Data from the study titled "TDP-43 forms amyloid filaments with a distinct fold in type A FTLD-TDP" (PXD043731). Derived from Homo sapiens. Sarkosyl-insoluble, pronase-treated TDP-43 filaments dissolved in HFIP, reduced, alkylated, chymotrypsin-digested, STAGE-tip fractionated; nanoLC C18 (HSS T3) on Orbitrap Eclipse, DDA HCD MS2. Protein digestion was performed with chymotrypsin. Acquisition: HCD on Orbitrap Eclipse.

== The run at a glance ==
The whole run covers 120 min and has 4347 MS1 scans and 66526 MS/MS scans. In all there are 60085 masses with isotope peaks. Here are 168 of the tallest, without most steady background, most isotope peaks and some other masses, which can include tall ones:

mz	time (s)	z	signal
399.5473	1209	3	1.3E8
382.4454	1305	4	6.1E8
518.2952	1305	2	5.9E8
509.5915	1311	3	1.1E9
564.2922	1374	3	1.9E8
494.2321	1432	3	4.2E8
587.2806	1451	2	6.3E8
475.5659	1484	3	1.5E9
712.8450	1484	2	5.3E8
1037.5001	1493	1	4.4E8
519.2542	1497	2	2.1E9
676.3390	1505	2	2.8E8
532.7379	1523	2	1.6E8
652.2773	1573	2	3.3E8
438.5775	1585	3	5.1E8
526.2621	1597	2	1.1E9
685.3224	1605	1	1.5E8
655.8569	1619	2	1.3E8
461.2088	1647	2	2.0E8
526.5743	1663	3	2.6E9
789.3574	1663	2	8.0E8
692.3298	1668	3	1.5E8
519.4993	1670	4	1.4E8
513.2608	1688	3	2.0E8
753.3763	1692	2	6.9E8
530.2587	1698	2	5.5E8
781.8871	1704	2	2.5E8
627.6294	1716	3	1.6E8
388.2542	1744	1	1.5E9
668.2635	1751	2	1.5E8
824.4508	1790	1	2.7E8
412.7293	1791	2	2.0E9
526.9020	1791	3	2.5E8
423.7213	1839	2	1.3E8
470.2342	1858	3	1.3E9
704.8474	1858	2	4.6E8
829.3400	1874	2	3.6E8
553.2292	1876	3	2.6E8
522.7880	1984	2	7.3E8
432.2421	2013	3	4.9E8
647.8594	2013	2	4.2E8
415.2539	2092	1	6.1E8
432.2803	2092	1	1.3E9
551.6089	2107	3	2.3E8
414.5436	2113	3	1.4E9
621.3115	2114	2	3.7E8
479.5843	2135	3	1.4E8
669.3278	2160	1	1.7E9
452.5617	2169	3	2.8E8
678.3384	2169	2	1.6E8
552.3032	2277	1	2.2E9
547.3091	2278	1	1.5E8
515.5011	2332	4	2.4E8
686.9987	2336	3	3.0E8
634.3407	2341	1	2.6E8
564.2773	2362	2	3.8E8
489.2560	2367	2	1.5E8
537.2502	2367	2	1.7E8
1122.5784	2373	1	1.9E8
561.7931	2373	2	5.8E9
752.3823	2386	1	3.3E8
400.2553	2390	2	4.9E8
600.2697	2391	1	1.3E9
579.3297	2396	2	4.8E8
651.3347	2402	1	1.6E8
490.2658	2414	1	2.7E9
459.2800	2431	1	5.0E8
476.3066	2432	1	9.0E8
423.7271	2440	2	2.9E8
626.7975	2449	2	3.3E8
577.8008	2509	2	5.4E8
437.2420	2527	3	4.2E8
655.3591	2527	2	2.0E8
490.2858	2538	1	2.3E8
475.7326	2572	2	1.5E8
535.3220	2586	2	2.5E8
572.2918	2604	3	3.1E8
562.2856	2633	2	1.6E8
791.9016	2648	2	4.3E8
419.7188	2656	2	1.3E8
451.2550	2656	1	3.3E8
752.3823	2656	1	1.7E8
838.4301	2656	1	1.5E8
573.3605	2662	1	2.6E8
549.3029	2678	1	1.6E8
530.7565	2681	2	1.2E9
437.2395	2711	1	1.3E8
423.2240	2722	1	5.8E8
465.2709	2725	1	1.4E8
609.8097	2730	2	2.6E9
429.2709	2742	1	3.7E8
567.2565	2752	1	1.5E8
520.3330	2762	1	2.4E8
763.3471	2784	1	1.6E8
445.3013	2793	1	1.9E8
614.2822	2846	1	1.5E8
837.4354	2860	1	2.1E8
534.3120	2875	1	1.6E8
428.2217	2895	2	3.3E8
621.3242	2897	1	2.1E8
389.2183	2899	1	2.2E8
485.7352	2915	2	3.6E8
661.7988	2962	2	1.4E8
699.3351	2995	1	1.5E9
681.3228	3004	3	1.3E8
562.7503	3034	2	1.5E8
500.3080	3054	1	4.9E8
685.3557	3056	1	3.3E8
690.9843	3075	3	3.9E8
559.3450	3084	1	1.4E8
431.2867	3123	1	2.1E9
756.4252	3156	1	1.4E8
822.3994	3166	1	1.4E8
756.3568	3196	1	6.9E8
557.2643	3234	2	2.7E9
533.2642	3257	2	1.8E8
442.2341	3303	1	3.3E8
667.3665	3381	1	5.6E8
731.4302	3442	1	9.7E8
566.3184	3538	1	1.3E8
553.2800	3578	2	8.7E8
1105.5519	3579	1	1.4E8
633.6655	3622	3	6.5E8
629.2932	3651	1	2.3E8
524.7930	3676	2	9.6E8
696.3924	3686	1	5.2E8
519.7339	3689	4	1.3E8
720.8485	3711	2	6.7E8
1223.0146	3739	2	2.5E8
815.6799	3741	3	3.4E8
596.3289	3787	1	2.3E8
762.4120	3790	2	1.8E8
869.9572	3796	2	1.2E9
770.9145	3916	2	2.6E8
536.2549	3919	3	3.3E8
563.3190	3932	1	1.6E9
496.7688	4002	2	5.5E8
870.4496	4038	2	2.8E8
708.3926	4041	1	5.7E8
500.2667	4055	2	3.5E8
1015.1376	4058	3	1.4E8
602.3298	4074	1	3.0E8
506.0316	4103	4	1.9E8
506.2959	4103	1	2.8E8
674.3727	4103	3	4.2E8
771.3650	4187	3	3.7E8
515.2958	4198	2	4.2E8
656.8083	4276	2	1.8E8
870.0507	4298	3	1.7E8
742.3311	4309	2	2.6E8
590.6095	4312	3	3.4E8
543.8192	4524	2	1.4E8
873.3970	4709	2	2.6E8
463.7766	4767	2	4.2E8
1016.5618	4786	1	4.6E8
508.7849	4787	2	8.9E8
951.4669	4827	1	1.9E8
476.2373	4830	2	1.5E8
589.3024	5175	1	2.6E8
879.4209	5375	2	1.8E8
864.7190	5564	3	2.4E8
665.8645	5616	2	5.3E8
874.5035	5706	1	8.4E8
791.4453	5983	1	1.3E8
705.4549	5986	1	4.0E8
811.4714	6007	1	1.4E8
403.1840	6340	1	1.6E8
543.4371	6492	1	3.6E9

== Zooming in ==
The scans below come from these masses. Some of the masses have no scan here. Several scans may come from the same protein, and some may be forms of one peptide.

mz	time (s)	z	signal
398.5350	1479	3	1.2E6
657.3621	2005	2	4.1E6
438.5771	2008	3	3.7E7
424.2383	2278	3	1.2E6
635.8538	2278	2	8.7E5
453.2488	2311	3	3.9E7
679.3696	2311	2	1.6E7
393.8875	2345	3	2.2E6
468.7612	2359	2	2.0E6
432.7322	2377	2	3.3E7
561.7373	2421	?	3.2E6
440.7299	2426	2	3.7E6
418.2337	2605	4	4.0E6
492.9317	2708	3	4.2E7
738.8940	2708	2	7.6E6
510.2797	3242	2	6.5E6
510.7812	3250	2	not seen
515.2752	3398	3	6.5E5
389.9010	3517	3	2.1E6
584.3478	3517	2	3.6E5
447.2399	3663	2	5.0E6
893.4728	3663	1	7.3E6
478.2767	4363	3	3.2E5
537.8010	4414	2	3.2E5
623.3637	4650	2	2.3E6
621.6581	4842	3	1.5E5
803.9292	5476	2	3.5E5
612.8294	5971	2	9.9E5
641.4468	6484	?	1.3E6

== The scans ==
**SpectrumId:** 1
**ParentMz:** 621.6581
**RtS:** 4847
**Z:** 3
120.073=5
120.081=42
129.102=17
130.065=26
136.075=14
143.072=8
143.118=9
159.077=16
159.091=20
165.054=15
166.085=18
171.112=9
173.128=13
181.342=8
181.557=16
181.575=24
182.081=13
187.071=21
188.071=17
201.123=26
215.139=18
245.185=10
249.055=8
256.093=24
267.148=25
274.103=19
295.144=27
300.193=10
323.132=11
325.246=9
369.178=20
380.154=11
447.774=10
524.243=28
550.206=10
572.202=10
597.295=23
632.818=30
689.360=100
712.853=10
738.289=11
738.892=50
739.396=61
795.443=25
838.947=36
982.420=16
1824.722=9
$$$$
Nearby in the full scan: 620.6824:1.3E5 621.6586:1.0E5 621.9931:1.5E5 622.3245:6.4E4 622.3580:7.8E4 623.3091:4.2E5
What each peak is:
* 136.075 = imm Y
* 159.077 = a2
* 173.128 = int(SL-CO)
* 182.081 = y1
* 187.071 = b2
* 201.123 = int(SL)
* 256.093 = b3-H2O
* 274.103 = b3
* 300.193 = int(SLV)
* 369.178 = b4-H2O
* 524.243 = y4
* 597.295 = y10++
* 632.818 = y11++
* 689.360 = y12++
* 738.892 = y13++
* 739.396 = y13++ iso1
* 795.443 = y14++
* 838.947 = y15++
Proposed peptides:
* DASLVIAGVRLEDEGRY 99%
From: Hyaluronan and proteoglycan link protein 2 (HAPLN2, Q9GZV7)

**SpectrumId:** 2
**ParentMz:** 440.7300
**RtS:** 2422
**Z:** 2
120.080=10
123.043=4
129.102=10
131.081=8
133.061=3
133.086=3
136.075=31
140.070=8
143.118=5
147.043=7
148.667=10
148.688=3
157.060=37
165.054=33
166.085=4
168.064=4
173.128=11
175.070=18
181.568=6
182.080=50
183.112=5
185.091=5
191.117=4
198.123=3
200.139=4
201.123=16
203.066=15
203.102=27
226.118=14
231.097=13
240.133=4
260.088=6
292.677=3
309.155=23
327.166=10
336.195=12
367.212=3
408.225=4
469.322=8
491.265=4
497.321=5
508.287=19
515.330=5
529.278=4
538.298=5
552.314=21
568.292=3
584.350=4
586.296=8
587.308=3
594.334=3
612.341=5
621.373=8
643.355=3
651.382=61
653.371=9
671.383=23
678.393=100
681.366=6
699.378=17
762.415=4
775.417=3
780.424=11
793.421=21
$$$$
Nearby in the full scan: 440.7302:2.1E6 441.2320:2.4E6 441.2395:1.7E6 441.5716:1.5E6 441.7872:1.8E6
What each peak is:
* 136.075 = imm Y
* 175.070 = a2
* 182.080 = y1
* 203.066 = b2
* 260.088 = b3
* 491.265 = y4-NH3
* 508.287 = y4
* 529.278 = b5
* 586.296 = b6
* 621.373 = y5
* 671.383 = a7
* 678.393 = y6
* 681.366 = b7-H2O
* 699.378 = b7
* 793.421 = y7
Proposed peptides:
* SDGLRGLY 50%
* SDGIRGLY 50%
Leucine and isoleucine cannot be told apart here.
From: ADP/ATP translocase 3 (SLC25A6, P12236) (or a close relative)

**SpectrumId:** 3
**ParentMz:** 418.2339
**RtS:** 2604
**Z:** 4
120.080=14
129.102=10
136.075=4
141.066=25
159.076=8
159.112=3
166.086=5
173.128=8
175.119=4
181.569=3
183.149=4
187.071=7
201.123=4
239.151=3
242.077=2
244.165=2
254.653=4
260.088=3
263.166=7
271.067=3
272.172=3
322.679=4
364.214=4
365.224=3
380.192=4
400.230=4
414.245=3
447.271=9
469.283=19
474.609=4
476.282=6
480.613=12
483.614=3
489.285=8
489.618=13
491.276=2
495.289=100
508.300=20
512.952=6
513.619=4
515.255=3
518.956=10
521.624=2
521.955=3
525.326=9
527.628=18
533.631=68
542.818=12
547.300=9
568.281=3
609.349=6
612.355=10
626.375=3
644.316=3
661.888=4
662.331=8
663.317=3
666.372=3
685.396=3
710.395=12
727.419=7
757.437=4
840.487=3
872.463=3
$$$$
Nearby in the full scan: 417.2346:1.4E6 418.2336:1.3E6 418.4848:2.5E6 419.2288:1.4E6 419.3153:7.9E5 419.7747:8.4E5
What each peak is:
* 120.080 = imm F
* 159.076 = a2
* 175.119 = y1
* 187.071 = b2
* 242.077 = int(DGS-H2O)
* 254.653 = y4-NH3++
* 260.088 = int(DGS)
* 263.166 = y4++
* 272.172 = y2
* 364.214 = y6++
* 400.230 = int(GSVR)
* 414.245 = y10+++
* 447.271 = y11+++
* 469.283 = y8++
* 476.282 = y12+++
* 495.289 = y13+++
* 508.300 = y4-NH3
* 525.326 = y4
* 533.631 = y14+++
* 542.818 = y9++
* 568.281 = b6-H2O
* 609.349 = y5-NH3
* 612.355 = y10-NH3++
* 626.375 = y5
* 661.888 = y11-NH3++
* 710.395 = y6-NH3
* 727.419 = y6
Proposed peptides:
* ADGSVRFPITTPRPR 99%
From: Hyaluronan and proteoglycan link protein 2 (HAPLN2, Q9GZV7)

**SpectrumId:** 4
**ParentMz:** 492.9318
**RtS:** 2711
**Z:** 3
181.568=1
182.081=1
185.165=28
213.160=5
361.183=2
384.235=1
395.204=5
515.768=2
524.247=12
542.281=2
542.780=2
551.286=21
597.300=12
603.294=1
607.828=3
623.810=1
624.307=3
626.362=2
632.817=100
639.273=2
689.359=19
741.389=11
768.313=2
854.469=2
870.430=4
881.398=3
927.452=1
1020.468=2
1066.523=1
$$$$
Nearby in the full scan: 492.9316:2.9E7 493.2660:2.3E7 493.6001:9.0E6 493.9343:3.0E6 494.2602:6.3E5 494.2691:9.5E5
Relative to scan 1, the neutral mass is about 386.18 Da lighter. Recurring here: scan 1's y1, y4, y10++, y11++ and y12++.
What each peak is:
* 182.081 = y1
* 185.165 = a2
* 213.160 = b2
* 384.235 = int(AGVR)
* 395.204 = y3
* 524.247 = y4
* 597.300 = y10++
* 623.810 = y11-H2O++
* 624.307 = y11-NH3++
* 632.817 = y11++
* 639.273 = y5
* 689.359 = y12++
* 768.313 = y6
* 881.398 = y7
* 1020.468 = y8-NH3
Proposed peptides:
* VIAGVRLEDEGRY 99%
From: Hyaluronan and proteoglycan link protein 2 (HAPLN2, Q9GZV7)

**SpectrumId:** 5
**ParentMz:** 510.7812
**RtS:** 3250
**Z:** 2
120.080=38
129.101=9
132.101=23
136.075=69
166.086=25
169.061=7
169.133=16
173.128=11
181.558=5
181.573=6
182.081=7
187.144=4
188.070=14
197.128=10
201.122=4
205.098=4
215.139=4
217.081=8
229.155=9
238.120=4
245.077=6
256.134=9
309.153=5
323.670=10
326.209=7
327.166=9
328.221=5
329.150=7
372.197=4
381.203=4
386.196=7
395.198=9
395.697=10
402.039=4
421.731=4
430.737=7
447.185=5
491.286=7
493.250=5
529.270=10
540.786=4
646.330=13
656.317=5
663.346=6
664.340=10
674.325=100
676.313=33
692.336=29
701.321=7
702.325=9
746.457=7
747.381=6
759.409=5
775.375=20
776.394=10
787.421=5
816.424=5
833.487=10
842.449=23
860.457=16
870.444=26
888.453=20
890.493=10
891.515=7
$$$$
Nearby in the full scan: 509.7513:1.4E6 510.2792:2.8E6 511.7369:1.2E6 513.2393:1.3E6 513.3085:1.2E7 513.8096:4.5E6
What each peak is:
* 132.101 = y1
* 136.075 = imm Y
* 169.061 = b2-H2O
* 169.133 = int(PV-CO)
* 197.128 = int(PV)
* 256.134 = b5-H2O++
* 328.221 = y3
* 386.196 = b7-H2O++
* 395.198 = b7++
* 395.697 = b7++ iso1
* 491.286 = y4
* 529.270 = b5
* 664.340 = a6
* 674.325 = b6-H2O
* 692.336 = b6
* 746.457 = y6
* 833.487 = y7
* 860.457 = a8
* 870.444 = b8-H2O
* 888.453 = b8
* 890.493 = y8
Proposed peptides:
* EGSVRYPVL picked at isotope +1 99%
From: Hyaluronan and proteoglycan link protein 2 (HAPLN2, Q9GZV7)

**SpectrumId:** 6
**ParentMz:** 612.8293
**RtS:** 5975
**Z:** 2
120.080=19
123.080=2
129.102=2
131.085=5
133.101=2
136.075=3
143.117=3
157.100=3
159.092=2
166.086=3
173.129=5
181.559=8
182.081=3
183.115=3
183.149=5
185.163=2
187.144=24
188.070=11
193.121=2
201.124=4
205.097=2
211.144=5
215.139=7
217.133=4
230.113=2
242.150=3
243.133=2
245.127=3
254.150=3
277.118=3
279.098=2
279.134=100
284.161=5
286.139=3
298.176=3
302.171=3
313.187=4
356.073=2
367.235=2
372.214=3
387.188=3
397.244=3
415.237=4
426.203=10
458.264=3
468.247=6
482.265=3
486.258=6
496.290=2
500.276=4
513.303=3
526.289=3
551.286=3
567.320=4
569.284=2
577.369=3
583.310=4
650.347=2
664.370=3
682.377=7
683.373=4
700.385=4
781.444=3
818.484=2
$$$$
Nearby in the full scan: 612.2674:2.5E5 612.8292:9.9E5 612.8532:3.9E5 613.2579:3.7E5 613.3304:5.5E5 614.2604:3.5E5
What each peak is:
* 120.080 = imm F
* 136.075 = imm Y
* 173.129 = int(LS-CO)
* 182.081 = y1
* 187.144 = a2
* 201.124 = int(LS)
* 215.139 = b2
* 217.133 = int(FP-CO)
* 243.133 = int(LE)
* 245.127 = int(FP)
* 279.134 = y2
* 284.161 = b3-H2O
* 286.139 = int(EGV)
* 302.171 = b3
* 387.188 = int(SLEG)
* 397.244 = b4-H2O
* 426.203 = y3
* 526.289 = b5-H2O
* 583.310 = b6-H2O
* 682.377 = b7-H2O
* 700.385 = b7
* 781.444 = b8-H2O
Proposed peptides:
* TLSLEGVVFPY 99%
From: Hyaluronan and proteoglycan link protein 2 (HAPLN2, Q9GZV7)

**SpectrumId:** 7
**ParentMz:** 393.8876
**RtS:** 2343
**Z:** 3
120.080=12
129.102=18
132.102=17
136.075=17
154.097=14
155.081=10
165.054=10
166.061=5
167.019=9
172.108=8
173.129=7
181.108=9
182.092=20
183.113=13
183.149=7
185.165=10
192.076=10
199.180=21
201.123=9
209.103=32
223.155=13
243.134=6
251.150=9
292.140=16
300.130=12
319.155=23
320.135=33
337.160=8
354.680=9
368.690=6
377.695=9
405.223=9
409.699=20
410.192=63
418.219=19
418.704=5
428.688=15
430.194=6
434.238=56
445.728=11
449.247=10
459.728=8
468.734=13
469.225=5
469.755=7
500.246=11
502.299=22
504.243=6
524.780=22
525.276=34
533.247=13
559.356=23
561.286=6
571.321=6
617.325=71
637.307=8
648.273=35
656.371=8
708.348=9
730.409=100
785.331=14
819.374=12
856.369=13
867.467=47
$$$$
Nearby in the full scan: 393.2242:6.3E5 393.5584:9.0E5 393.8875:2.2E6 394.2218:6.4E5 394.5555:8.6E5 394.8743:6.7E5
What each peak is:
* 132.102 = y1
* 337.160 = int(QAH)
* 434.238 = y7++
* 469.755 = y8++
* 500.246 = int(IDRD)
* 502.299 = y4
* 524.780 = b9++
* 525.276 = y9-NH3++
* 617.325 = y5
* 730.409 = y6
* 867.467 = y7
Proposed peptides:
* IQAHIDRDVL 99%
From: Protein kinase C beta type (PRKCB, P05771)

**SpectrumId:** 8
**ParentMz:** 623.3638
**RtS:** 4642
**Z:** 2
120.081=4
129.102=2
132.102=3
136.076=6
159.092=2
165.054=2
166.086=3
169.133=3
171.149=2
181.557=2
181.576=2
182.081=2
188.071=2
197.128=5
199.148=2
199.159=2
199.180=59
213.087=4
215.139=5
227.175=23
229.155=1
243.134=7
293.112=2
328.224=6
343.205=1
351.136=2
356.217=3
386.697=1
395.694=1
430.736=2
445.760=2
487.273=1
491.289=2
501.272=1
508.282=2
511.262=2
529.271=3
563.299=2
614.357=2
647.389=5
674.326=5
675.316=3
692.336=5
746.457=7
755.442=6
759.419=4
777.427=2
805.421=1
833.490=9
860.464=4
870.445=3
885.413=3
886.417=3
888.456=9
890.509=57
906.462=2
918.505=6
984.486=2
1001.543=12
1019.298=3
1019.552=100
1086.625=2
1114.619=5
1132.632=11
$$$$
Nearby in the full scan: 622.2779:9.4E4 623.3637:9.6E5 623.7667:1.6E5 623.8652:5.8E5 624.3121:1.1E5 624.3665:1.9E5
What each peak is:
* 132.102 = y1
* 136.076 = imm Y
* 169.133 = int(PV-CO)
* 197.128 = int(PV)
* 199.180 = a2
* 215.139 = int(LE-CO)
* 227.175 = b2
* 243.134 = int(LE)
* 328.224 = y3
* 356.217 = b3
* 445.760 = y8++
* 491.289 = y4
* 501.272 = y9-H2O++
* 508.282 = b9++
* 614.357 = parent-H2O++
* 647.389 = y5
* 746.457 = y6
* 755.442 = b7
* 833.490 = y7
* 890.509 = y8
* 918.505 = b8
* 1001.543 = y9-H2O
* 1019.552 = y9
* 1086.625 = a10
* 1114.619 = b10
* 1132.632 = y10
Proposed peptides:
* LLEGSVRYPVL 99%
From: Hyaluronan and proteoglycan link protein 2 (HAPLN2, Q9GZV7)

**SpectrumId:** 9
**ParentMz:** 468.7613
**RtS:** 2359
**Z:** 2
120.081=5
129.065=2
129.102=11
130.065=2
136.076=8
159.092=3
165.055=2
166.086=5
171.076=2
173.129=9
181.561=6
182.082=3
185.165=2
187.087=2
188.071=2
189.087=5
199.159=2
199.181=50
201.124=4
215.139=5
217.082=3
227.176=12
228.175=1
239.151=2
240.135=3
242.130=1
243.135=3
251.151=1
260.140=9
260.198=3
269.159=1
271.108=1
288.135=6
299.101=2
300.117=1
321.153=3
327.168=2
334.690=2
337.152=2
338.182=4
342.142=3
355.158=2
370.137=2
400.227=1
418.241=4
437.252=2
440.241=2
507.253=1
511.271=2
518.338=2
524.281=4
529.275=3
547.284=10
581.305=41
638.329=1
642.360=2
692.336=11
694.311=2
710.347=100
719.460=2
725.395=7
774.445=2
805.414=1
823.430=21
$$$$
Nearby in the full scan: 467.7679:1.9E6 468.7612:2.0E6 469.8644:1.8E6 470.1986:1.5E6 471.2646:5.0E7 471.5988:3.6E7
Relative to scan 8, this peptide measures about 309.20 Da lighter. Recurring here: scan 8's b2. Moved by the same mass: that scan's y4 to 182.082 (y1 here), y5 to 338.182 (y2 here), y6 to 437.252 (y3 here), y7 to 524.281 (y4 here), y8 to 581.305 (y5 here).
What each peak is:
* 136.076 = imm Y
* 182.082 = y1
* 199.181 = a2
* 215.139 = int(LE-CO)
* 227.176 = b2
* 243.135 = int(LE)
* 321.153 = y2-NH3
* 338.182 = y2
* 437.252 = y3
* 507.253 = y4-NH3
* 524.281 = y4
* 581.305 = y5
* 692.336 = y6-H2O
* 710.347 = y6
* 805.414 = y7-H2O
* 823.430 = y7
Proposed peptides:
* LLEGSVRY 99%
From: Hyaluronan and proteoglycan link protein 2 (HAPLN2, Q9GZV7)

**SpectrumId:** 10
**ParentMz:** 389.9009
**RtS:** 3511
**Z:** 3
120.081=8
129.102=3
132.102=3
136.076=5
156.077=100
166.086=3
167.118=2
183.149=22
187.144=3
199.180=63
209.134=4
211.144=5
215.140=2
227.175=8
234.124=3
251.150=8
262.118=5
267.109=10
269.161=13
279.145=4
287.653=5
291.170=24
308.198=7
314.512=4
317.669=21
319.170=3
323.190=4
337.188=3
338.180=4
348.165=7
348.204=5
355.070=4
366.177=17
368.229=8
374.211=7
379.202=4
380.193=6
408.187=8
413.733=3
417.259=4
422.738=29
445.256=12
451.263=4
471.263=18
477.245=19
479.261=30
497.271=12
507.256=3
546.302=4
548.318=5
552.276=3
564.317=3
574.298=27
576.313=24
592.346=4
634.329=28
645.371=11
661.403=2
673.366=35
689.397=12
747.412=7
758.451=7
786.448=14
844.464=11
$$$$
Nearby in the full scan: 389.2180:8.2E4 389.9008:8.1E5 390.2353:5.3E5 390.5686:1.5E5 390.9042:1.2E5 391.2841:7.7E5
What each peak is:
* 156.077 = y1
* 183.149 = int(LP-CO)
* 199.180 = a2
* 211.144 = int(LP)
* 227.175 = b2
* 251.150 = y2-H2O
* 267.109 = int(HE)
* 269.161 = y2
* 308.198 = int(LPP)
* 314.512 = y8+++
* 317.669 = y5++
* 348.165 = int(HEV-H2O)
* 348.204 = int(PIH)
* 366.177 = int(HEV)
* 368.229 = y3
* 374.211 = y6++
* 380.193 = int(IHE)
* 413.733 = y7-H2O++
* 422.738 = y7++
* 445.256 = int(PPIH)
* 471.263 = y8++
* 477.245 = int(PIHE)
* 479.261 = y4-H2O
* 497.271 = y4
* 574.298 = int(PPIHE)
* 576.313 = int(PIHEV)
* 634.329 = y5
* 673.366 = int(PPIHEV)
* 689.397 = int(PIHEVI)
* 747.412 = y6
* 844.464 = y7
Proposed peptides:
* LLPPIHEVIH 99%
From: Hyaluronan and proteoglycan link protein 2 (HAPLN2, Q9GZV7)

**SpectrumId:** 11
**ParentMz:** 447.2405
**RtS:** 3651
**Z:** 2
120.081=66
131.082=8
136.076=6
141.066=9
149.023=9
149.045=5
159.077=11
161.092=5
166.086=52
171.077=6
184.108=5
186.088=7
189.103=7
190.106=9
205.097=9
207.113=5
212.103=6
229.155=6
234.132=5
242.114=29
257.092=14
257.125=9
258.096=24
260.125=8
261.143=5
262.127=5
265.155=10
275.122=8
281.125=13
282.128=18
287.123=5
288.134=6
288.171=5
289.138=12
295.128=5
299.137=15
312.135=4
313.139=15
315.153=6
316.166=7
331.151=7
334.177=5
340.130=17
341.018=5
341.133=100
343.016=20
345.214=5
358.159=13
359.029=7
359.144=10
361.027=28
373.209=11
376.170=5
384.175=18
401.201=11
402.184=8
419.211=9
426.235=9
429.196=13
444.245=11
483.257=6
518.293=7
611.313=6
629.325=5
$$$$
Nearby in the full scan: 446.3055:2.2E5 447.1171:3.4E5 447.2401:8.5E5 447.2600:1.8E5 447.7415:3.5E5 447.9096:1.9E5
What each peak is:
* 120.081 = imm F
* 161.092 = a2
* 166.086 = y1
* 171.077 = b2-H2O
* 242.114 = b3-H2O
* 257.125 = int(AGQ)
* 260.125 = b3
* 265.155 = y2
* 345.214 = a4
* 373.209 = b4
* 426.235 = b5-H2O
* 444.245 = b5
* 483.257 = b6-H2O
* 611.313 = b7-H2O
* 629.325 = b7
Proposed peptides:
* TSALAGQVF 90%
From: Hyaluronan and proteoglycan link protein 2 (HAPLN2, Q9GZV7)

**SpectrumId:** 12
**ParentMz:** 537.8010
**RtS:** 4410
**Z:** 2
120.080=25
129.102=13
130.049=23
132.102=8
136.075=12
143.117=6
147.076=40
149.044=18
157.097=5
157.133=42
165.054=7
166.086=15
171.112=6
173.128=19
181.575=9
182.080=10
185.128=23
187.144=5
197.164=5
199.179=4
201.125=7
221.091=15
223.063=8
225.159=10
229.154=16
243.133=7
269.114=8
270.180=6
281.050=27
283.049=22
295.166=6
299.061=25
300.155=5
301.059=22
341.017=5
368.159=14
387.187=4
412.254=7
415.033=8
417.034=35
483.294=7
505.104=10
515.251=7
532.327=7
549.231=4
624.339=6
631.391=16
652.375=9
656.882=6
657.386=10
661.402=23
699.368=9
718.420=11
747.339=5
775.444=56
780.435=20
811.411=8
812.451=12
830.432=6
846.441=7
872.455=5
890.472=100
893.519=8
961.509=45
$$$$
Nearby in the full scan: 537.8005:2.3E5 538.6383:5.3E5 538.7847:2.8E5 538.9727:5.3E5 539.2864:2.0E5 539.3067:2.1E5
What each peak is:
* 120.080 = imm F
* 132.102 = y1
* 157.133 = a2
* 185.128 = b2
* 229.154 = y2
* 300.155 = b3
* 532.327 = y4
* 631.391 = y5
* 718.420 = y6
* 775.444 = y7
* 846.441 = b8
* 872.455 = y8-H2O
* 890.472 = y8
* 961.509 = y9
Proposed peptides:
* LADGSVRFPI 99%
From: Hyaluronan and proteoglycan link protein 2 (HAPLN2, Q9GZV7)

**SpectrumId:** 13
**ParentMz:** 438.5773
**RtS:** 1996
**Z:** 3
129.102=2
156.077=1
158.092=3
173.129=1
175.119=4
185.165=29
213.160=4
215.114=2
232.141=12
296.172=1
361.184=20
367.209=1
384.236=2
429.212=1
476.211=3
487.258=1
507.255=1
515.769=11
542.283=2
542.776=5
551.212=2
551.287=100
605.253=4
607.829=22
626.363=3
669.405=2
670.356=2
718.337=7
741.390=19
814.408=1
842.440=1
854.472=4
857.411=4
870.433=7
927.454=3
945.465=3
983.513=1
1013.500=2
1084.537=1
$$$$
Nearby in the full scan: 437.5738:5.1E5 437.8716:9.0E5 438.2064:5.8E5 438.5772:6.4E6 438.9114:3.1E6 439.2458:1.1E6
Against scan 4, this peptide measures about 163.06 Da lighter. The peaks in common include that scan's b2. Moved by the same mass: that scan's y3 to 232.141 (y2 here), y4 to 361.184 (y3 here), y5 to 476.211 (y4 here), y6 to 605.253 (y5 here), y7 to 718.337 (y6 here).
What each peak is:
* 158.092 = y1-NH3
* 175.119 = y1
* 185.165 = a2
* 213.160 = b2
* 215.114 = y2-NH3
* 232.141 = y2
* 361.184 = y3
* 384.236 = int(AGVR)
* 429.212 = y7-NH3++
* 476.211 = y4
* 487.258 = y8++
* 507.255 = y9-NH3++
* 515.769 = y9++
* 542.283 = y10-H2O++
* 542.776 = y10-NH3++
* 551.287 = y10++
* 605.253 = y5
* 607.829 = y11++
* 718.337 = y6
* 857.411 = y7-NH3
* 1013.500 = y9-NH3
* 1084.537 = y10-NH3
Proposed peptides:
* VIAGVRLEDEGR 99%
From: Hyaluronan and proteoglycan link protein 2 (HAPLN2, Q9GZV7)

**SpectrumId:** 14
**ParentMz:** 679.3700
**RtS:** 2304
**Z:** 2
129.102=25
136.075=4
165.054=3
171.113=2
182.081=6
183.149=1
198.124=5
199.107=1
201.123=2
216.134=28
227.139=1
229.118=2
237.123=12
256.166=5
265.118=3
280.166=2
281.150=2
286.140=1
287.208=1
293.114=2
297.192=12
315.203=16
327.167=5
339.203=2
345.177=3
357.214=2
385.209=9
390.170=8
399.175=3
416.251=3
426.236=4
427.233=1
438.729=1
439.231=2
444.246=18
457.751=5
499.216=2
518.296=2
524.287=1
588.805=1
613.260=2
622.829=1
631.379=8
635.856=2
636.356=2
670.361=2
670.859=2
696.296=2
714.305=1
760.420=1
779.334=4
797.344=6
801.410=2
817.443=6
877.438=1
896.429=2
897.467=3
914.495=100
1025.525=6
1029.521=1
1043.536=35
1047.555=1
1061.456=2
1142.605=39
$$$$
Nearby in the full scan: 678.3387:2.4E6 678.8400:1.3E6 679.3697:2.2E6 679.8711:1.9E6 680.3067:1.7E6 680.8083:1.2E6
What each peak is:
* 198.124 = b2-H2O
* 199.107 = b2-NH3
* 201.123 = int(VE-CO)
* 216.134 = b2
* 229.118 = int(VE)
* 287.208 = a3
* 297.192 = b3-H2O
* 315.203 = b3
* 339.203 = int(KVE-H2O)
* 357.214 = int(KVE)
* 416.251 = a4
* 426.236 = b4-H2O
* 444.246 = b4
* 457.751 = y8++
* 518.296 = y4
* 631.379 = y5
* 635.856 = y11++
* 636.356 = y11++ iso1
* 670.361 = parent-H2O++
* 670.859 = parent-NH3++
* 760.420 = y6
* 817.443 = y7
* 897.467 = y8-NH3
* 914.495 = y8
* 1025.525 = y9-H2O
* 1043.536 = y9
* 1142.605 = y10
Proposed peptides:
* SKVEPGELRETL 99%
From: Hyaluronan and proteoglycan link protein 2 (HAPLN2, Q9GZV7)

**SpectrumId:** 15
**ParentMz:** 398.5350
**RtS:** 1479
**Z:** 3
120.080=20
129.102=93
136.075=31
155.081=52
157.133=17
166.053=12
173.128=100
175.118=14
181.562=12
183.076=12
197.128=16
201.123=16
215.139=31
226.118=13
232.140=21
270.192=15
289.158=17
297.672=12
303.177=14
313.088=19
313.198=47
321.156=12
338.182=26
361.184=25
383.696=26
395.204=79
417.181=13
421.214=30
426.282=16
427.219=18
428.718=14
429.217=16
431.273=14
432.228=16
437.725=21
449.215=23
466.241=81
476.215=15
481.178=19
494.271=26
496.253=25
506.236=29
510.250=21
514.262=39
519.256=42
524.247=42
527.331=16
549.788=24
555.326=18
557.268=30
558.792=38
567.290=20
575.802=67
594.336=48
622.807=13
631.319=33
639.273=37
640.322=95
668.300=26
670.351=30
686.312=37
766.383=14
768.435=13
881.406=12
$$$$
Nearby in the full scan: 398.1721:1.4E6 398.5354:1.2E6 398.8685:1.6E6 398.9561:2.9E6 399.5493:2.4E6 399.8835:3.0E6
Against scan 4, this peptide measures about 283.19 Da lighter. The peaks in common include scan 4's y3, y4, y5 and y7.
What each peak is:
* 129.102 = a2
* 136.075 = imm Y
* 313.198 = b3
* 321.156 = y2-NH3
* 338.182 = y2
* 395.204 = y3
* 426.282 = b4
* 506.236 = y4-H2O
* 510.250 = y8-H2O++
* 514.262 = int(RLED)
* 519.256 = y8++
* 524.247 = y4
* 527.331 = a5
* 555.326 = b5
* 639.273 = y5
* 670.351 = b6
* 881.406 = y7
Proposed peptides:
* GVRLEDEGRY 99%
From: Hyaluronan and proteoglycan link protein 2 (HAPLN2, Q9GZV7)

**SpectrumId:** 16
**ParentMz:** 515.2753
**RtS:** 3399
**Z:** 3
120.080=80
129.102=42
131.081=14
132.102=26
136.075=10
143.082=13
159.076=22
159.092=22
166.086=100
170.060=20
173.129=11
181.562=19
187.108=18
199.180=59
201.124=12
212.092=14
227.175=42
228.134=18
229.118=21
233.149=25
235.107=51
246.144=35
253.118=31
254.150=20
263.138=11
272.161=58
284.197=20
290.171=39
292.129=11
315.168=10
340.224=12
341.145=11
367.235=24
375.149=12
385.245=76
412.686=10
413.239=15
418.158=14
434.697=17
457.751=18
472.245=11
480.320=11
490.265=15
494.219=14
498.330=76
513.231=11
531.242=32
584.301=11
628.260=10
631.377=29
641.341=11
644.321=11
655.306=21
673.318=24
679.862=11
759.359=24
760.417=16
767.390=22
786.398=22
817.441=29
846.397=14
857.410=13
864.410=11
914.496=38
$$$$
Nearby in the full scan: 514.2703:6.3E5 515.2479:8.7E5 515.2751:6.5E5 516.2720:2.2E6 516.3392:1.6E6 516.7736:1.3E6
Against scan 14, this peptide measures about 186.08 Da heavier. Recurring here: scan 14's y5, y6, y7, y8 and y8++.
What each peak is:
* 132.102 = y1
* 159.092 = imm W
* 233.149 = y2
* 457.751 = y8++
* 631.377 = y5
* 760.417 = y6
* 817.441 = y7
* 914.496 = y8
Proposed peptides:
* WSKVEPGELRETL 90%
From: Hyaluronan and proteoglycan link protein 2 (HAPLN2, Q9GZV7)

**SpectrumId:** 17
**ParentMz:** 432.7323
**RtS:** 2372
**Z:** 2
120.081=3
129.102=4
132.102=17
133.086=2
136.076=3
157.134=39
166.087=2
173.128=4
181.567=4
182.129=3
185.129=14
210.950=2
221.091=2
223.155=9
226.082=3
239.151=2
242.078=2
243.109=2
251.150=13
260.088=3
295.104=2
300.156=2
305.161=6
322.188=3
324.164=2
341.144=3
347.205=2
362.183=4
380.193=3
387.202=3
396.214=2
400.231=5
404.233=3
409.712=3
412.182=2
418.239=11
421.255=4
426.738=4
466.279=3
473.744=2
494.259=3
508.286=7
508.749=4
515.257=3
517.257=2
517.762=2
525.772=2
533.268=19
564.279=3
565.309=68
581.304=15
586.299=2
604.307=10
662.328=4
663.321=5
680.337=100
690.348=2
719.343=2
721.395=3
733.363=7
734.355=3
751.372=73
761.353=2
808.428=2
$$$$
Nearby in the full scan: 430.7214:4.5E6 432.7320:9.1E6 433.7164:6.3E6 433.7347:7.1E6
Relative to scan 12, this peptide measures about 210.14 Da lighter. Shared peaks include scan 12's b2 and b3. Moved by the same mass: that scan's y4 to 322.188 (y2 here), y5 to 421.255 (y3 here), y6 to 508.286 (y4 here), y7 to 565.309 (y5 here), y8 to 680.337 (y6 here).
What each peak is:
* 120.081 = imm F
* 157.134 = a2
* 166.087 = y1
* 185.129 = b2
* 242.078 = int(DGS-H2O)
* 260.088 = int(DGS)
* 300.156 = b3
* 305.161 = y2-NH3
* 322.188 = y2
* 400.231 = int(GSVR)
* 404.233 = y3-NH3
* 421.255 = y3
* 508.286 = y4
* 565.309 = y5
* 662.328 = y6-H2O
* 680.337 = y6
* 733.363 = y7-H2O
* 751.372 = y7
Proposed peptides:
* LADGSVRF 99%
From: Hyaluronan and proteoglycan link protein 2 (HAPLN2, Q9GZV7)

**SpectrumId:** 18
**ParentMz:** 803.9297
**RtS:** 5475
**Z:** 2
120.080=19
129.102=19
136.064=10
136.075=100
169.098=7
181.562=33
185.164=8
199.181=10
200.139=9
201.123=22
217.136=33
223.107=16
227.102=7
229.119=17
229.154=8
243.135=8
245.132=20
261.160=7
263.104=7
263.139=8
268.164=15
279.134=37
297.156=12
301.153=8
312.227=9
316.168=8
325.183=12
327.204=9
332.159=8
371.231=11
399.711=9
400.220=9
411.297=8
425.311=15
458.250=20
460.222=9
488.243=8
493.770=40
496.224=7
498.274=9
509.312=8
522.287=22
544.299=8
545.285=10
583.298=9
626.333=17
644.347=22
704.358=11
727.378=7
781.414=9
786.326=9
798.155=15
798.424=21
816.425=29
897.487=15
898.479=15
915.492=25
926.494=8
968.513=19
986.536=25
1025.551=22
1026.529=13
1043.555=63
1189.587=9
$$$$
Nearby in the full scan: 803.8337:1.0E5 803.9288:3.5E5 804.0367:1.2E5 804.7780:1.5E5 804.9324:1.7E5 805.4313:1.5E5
What each peak is:
* 136.075 = imm Y
* 201.123 = int(TV)
* 217.136 = a2
* 245.132 = b2
* 279.134 = y2
* 301.153 = int(AQT)
* 316.168 = b3
* 327.204 = int(VAGV)
* 371.231 = int(VTAV)
* 400.220 = int(AQTV)
* 545.285 = b5
* 626.333 = b6-H2O
* 644.347 = b6
* 727.378 = b7-H2O
* 798.424 = b8-H2O
* 816.425 = b8
* 897.487 = b9-H2O
* 898.479 = b9-NH3
* 915.492 = b9
* 968.513 = b10-H2O
* 986.536 = b10
* 1025.551 = b11-H2O
* 1026.529 = b11-NH3
* 1043.555 = b11
Proposed peptides:
* MIAQTVTAVAGVVSYP 99%
From: ADP/ATP translocase 3 (SLC25A6, P12236)

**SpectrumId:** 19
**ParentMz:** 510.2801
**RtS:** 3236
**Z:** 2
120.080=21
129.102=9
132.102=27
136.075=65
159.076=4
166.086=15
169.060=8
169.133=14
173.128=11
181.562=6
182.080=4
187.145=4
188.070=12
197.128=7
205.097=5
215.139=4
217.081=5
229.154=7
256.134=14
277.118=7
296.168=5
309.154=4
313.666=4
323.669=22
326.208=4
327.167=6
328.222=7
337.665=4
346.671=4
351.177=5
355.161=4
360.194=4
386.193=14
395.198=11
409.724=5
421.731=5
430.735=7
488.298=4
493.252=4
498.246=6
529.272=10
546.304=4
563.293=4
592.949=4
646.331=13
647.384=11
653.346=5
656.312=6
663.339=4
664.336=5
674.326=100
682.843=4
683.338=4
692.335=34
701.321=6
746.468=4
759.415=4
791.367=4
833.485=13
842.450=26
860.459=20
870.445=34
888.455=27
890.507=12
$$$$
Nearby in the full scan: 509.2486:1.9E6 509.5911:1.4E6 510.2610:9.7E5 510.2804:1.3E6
Relative to scan 8, the neutral mass is about 226.17 Da lighter. Recurring here: that scan's y1, y3, y5, y7 and y8. Moved by the same mass, divided by the ion's charge: scan 8's b7 to 529.272 (b5 here), b8 to 692.335 (b6 here), b9++ to 395.198 (b7++ here), b10 to 888.455 (b8 here).
What each peak is:
* 132.102 = y1
* 136.075 = imm Y
* 159.076 = a2
* 169.060 = b2-H2O
* 169.133 = int(PV-CO)
* 197.128 = int(PV)
* 256.134 = b5-H2O++
* 328.222 = y3
* 337.665 = b6-H2O++
* 346.671 = b6++
* 355.161 = b4-H2O
* 386.193 = b7-H2O++
* 395.198 = b7++
* 529.272 = b5
* 647.384 = y5
* 664.336 = a6
* 674.326 = b6-H2O
* 692.335 = b6
* 833.485 = y7
* 860.459 = a8
* 870.445 = b8-H2O
* 888.455 = b8
* 890.507 = y8
Proposed peptides:
* EGSVRYPVL 99%
From: Hyaluronan and proteoglycan link protein 2 (HAPLN2, Q9GZV7)

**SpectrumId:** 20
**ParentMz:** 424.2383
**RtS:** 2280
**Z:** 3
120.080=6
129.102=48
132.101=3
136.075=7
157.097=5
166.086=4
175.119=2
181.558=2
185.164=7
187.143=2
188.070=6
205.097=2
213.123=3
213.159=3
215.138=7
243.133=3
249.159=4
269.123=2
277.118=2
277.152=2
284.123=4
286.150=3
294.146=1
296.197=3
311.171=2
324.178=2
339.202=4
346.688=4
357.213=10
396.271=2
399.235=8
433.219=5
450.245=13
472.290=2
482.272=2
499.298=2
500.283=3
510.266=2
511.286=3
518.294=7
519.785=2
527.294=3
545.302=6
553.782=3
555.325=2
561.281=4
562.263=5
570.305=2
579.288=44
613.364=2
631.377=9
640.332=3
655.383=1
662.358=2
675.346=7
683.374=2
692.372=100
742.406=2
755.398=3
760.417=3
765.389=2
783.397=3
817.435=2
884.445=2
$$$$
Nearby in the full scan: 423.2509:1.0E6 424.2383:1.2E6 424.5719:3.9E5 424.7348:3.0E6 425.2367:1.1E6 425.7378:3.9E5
Compared with scan 14, this peptide measures about 87.03 Da lighter. The peaks in common include scan 14's y4, y5, y6 and y7. Shifted by that mass: that scan's b4 to 357.213 (b3 here).
What each peak is:
* 132.101 = y1
* 215.138 = y2-H2O
* 339.202 = b3-H2O
* 357.213 = b3
* 500.283 = y4-H2O
* 511.286 = b5
* 518.294 = y4
* 519.785 = b9++
* 570.305 = b10++
* 613.364 = y5-H2O
* 631.377 = y5
* 640.332 = b6
* 742.406 = y6-H2O
* 760.417 = y6
* 817.435 = y7
Proposed peptides:
* KVEPGELRETL 90%
From: Hyaluronan and proteoglycan link protein 2 (HAPLN2, Q9GZV7)

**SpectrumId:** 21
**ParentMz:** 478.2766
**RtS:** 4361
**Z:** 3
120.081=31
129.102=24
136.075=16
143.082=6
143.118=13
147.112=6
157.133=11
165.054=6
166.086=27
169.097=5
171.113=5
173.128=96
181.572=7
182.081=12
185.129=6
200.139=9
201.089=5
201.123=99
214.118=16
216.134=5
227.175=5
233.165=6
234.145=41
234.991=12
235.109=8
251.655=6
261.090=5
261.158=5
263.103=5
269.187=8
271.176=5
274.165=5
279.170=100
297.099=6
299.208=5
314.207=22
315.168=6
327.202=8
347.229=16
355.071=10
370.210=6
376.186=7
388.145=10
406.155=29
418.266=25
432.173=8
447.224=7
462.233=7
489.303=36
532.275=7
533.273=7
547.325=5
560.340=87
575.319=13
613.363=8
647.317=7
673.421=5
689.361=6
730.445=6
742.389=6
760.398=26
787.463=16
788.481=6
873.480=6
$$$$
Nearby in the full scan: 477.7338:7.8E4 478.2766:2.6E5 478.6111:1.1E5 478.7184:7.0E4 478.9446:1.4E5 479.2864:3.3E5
What each peak is:
* 120.081 = imm F
* 129.102 = y1-H2O
* 143.082 = int(AA)
* 143.118 = int(GI-CO)
* 147.112 = y1
* 157.133 = int(LA-CO)
* 171.113 = int(GI)
* 185.129 = int(LA)
* 200.139 = b2
* 201.123 = y4-NH3++
* 214.118 = int(AAA)
* 216.134 = y2-H2O
* 233.165 = int(FL-CO)
* 234.145 = y2
* 235.109 = int(DF-CO)
* 261.158 = int(FL)
* 263.103 = int(DF)
* 315.168 = b3
* 327.202 = int(IAAA)
* 347.229 = y3
* 376.186 = int(DFL)
* 418.266 = y4
* 447.224 = int(DFLA)
* 462.233 = b4
* 489.303 = y5
* 547.325 = a5
* 560.340 = y6
* 575.319 = b5
* 673.421 = y7
* 730.445 = y8
* 742.389 = b8-H2O
* 760.398 = b8
* 787.463 = y9
* 873.480 = b9
Proposed peptides:
* AKDFLAGGIAAAISK 99%
From: ADP/ATP translocase 3 (SLC25A6, P12236)

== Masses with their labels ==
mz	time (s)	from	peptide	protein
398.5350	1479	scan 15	GVRLEDEGRY	HAPLN2
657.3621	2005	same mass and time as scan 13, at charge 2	VIAGVRLEDEGR	HAPLN2
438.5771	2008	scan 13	VIAGVRLEDEGR	HAPLN2
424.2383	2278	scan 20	KVEPGELRETL	HAPLN2
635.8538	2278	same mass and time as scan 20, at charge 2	KVEPGELRETL	HAPLN2
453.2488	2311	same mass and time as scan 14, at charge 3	SKVEPGELRETL	HAPLN2
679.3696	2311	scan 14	SKVEPGELRETL	HAPLN2
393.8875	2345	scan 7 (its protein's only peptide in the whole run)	IQAHIDRDVL	PRKCB (rests on one peptide)
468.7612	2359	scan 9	LLEGSVRY	HAPLN2
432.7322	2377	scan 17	LADGSVRF	HAPLN2
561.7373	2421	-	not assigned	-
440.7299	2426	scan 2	SDGLRGLY (I or L uncertain)	SLC25A6 (or a close relative)
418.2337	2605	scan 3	ADGSVRFPITTPRPR	HAPLN2
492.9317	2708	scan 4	VIAGVRLEDEGRY	HAPLN2
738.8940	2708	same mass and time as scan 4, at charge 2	VIAGVRLEDEGRY	HAPLN2
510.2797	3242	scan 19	EGSVRYPVL	HAPLN2
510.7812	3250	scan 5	EGSVRYPVL picked at isotope +1	HAPLN2
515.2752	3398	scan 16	WSKVEPGELRETL	HAPLN2
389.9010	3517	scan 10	LLPPIHEVIH	HAPLN2
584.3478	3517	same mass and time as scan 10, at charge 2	LLPPIHEVIH	HAPLN2
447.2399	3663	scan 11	TSALAGQVF	HAPLN2
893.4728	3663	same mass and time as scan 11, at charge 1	TSALAGQVF	HAPLN2
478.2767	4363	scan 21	AKDFLAGGIAAAISK	SLC25A6
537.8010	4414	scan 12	LADGSVRFPI	HAPLN2
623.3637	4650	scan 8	LLEGSVRYPVL	HAPLN2
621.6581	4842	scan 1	DASLVIAGVRLEDEGRY	HAPLN2
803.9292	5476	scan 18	MIAQTVTAVAGVVSYP	SLC25A6
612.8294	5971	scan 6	TLSLEGVVFPY	HAPLN2
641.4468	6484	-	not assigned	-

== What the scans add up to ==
- Scans 1, 3, 4, 5, 6, 8, 9, 10, 11, 12, 13, 14, 15, 16, 17, 19 and 20: 16 peptides of Hyaluronan and proteoglycan link protein 2 (HAPLN2, Q9GZV7). These scans cover residues 37-46, 70-82, 110-126, 142-152, 199-209, 242-250 and 295-310 of its 340 residues.
- Scans 2, 18 and 21: 3 peptides of ADP/ATP translocase 3 (SLC25A6, P12236). These scans cover residues 9-23, 167-174 and 215-230 of its 298 residues. 1 of the peptides could also come from a close relative.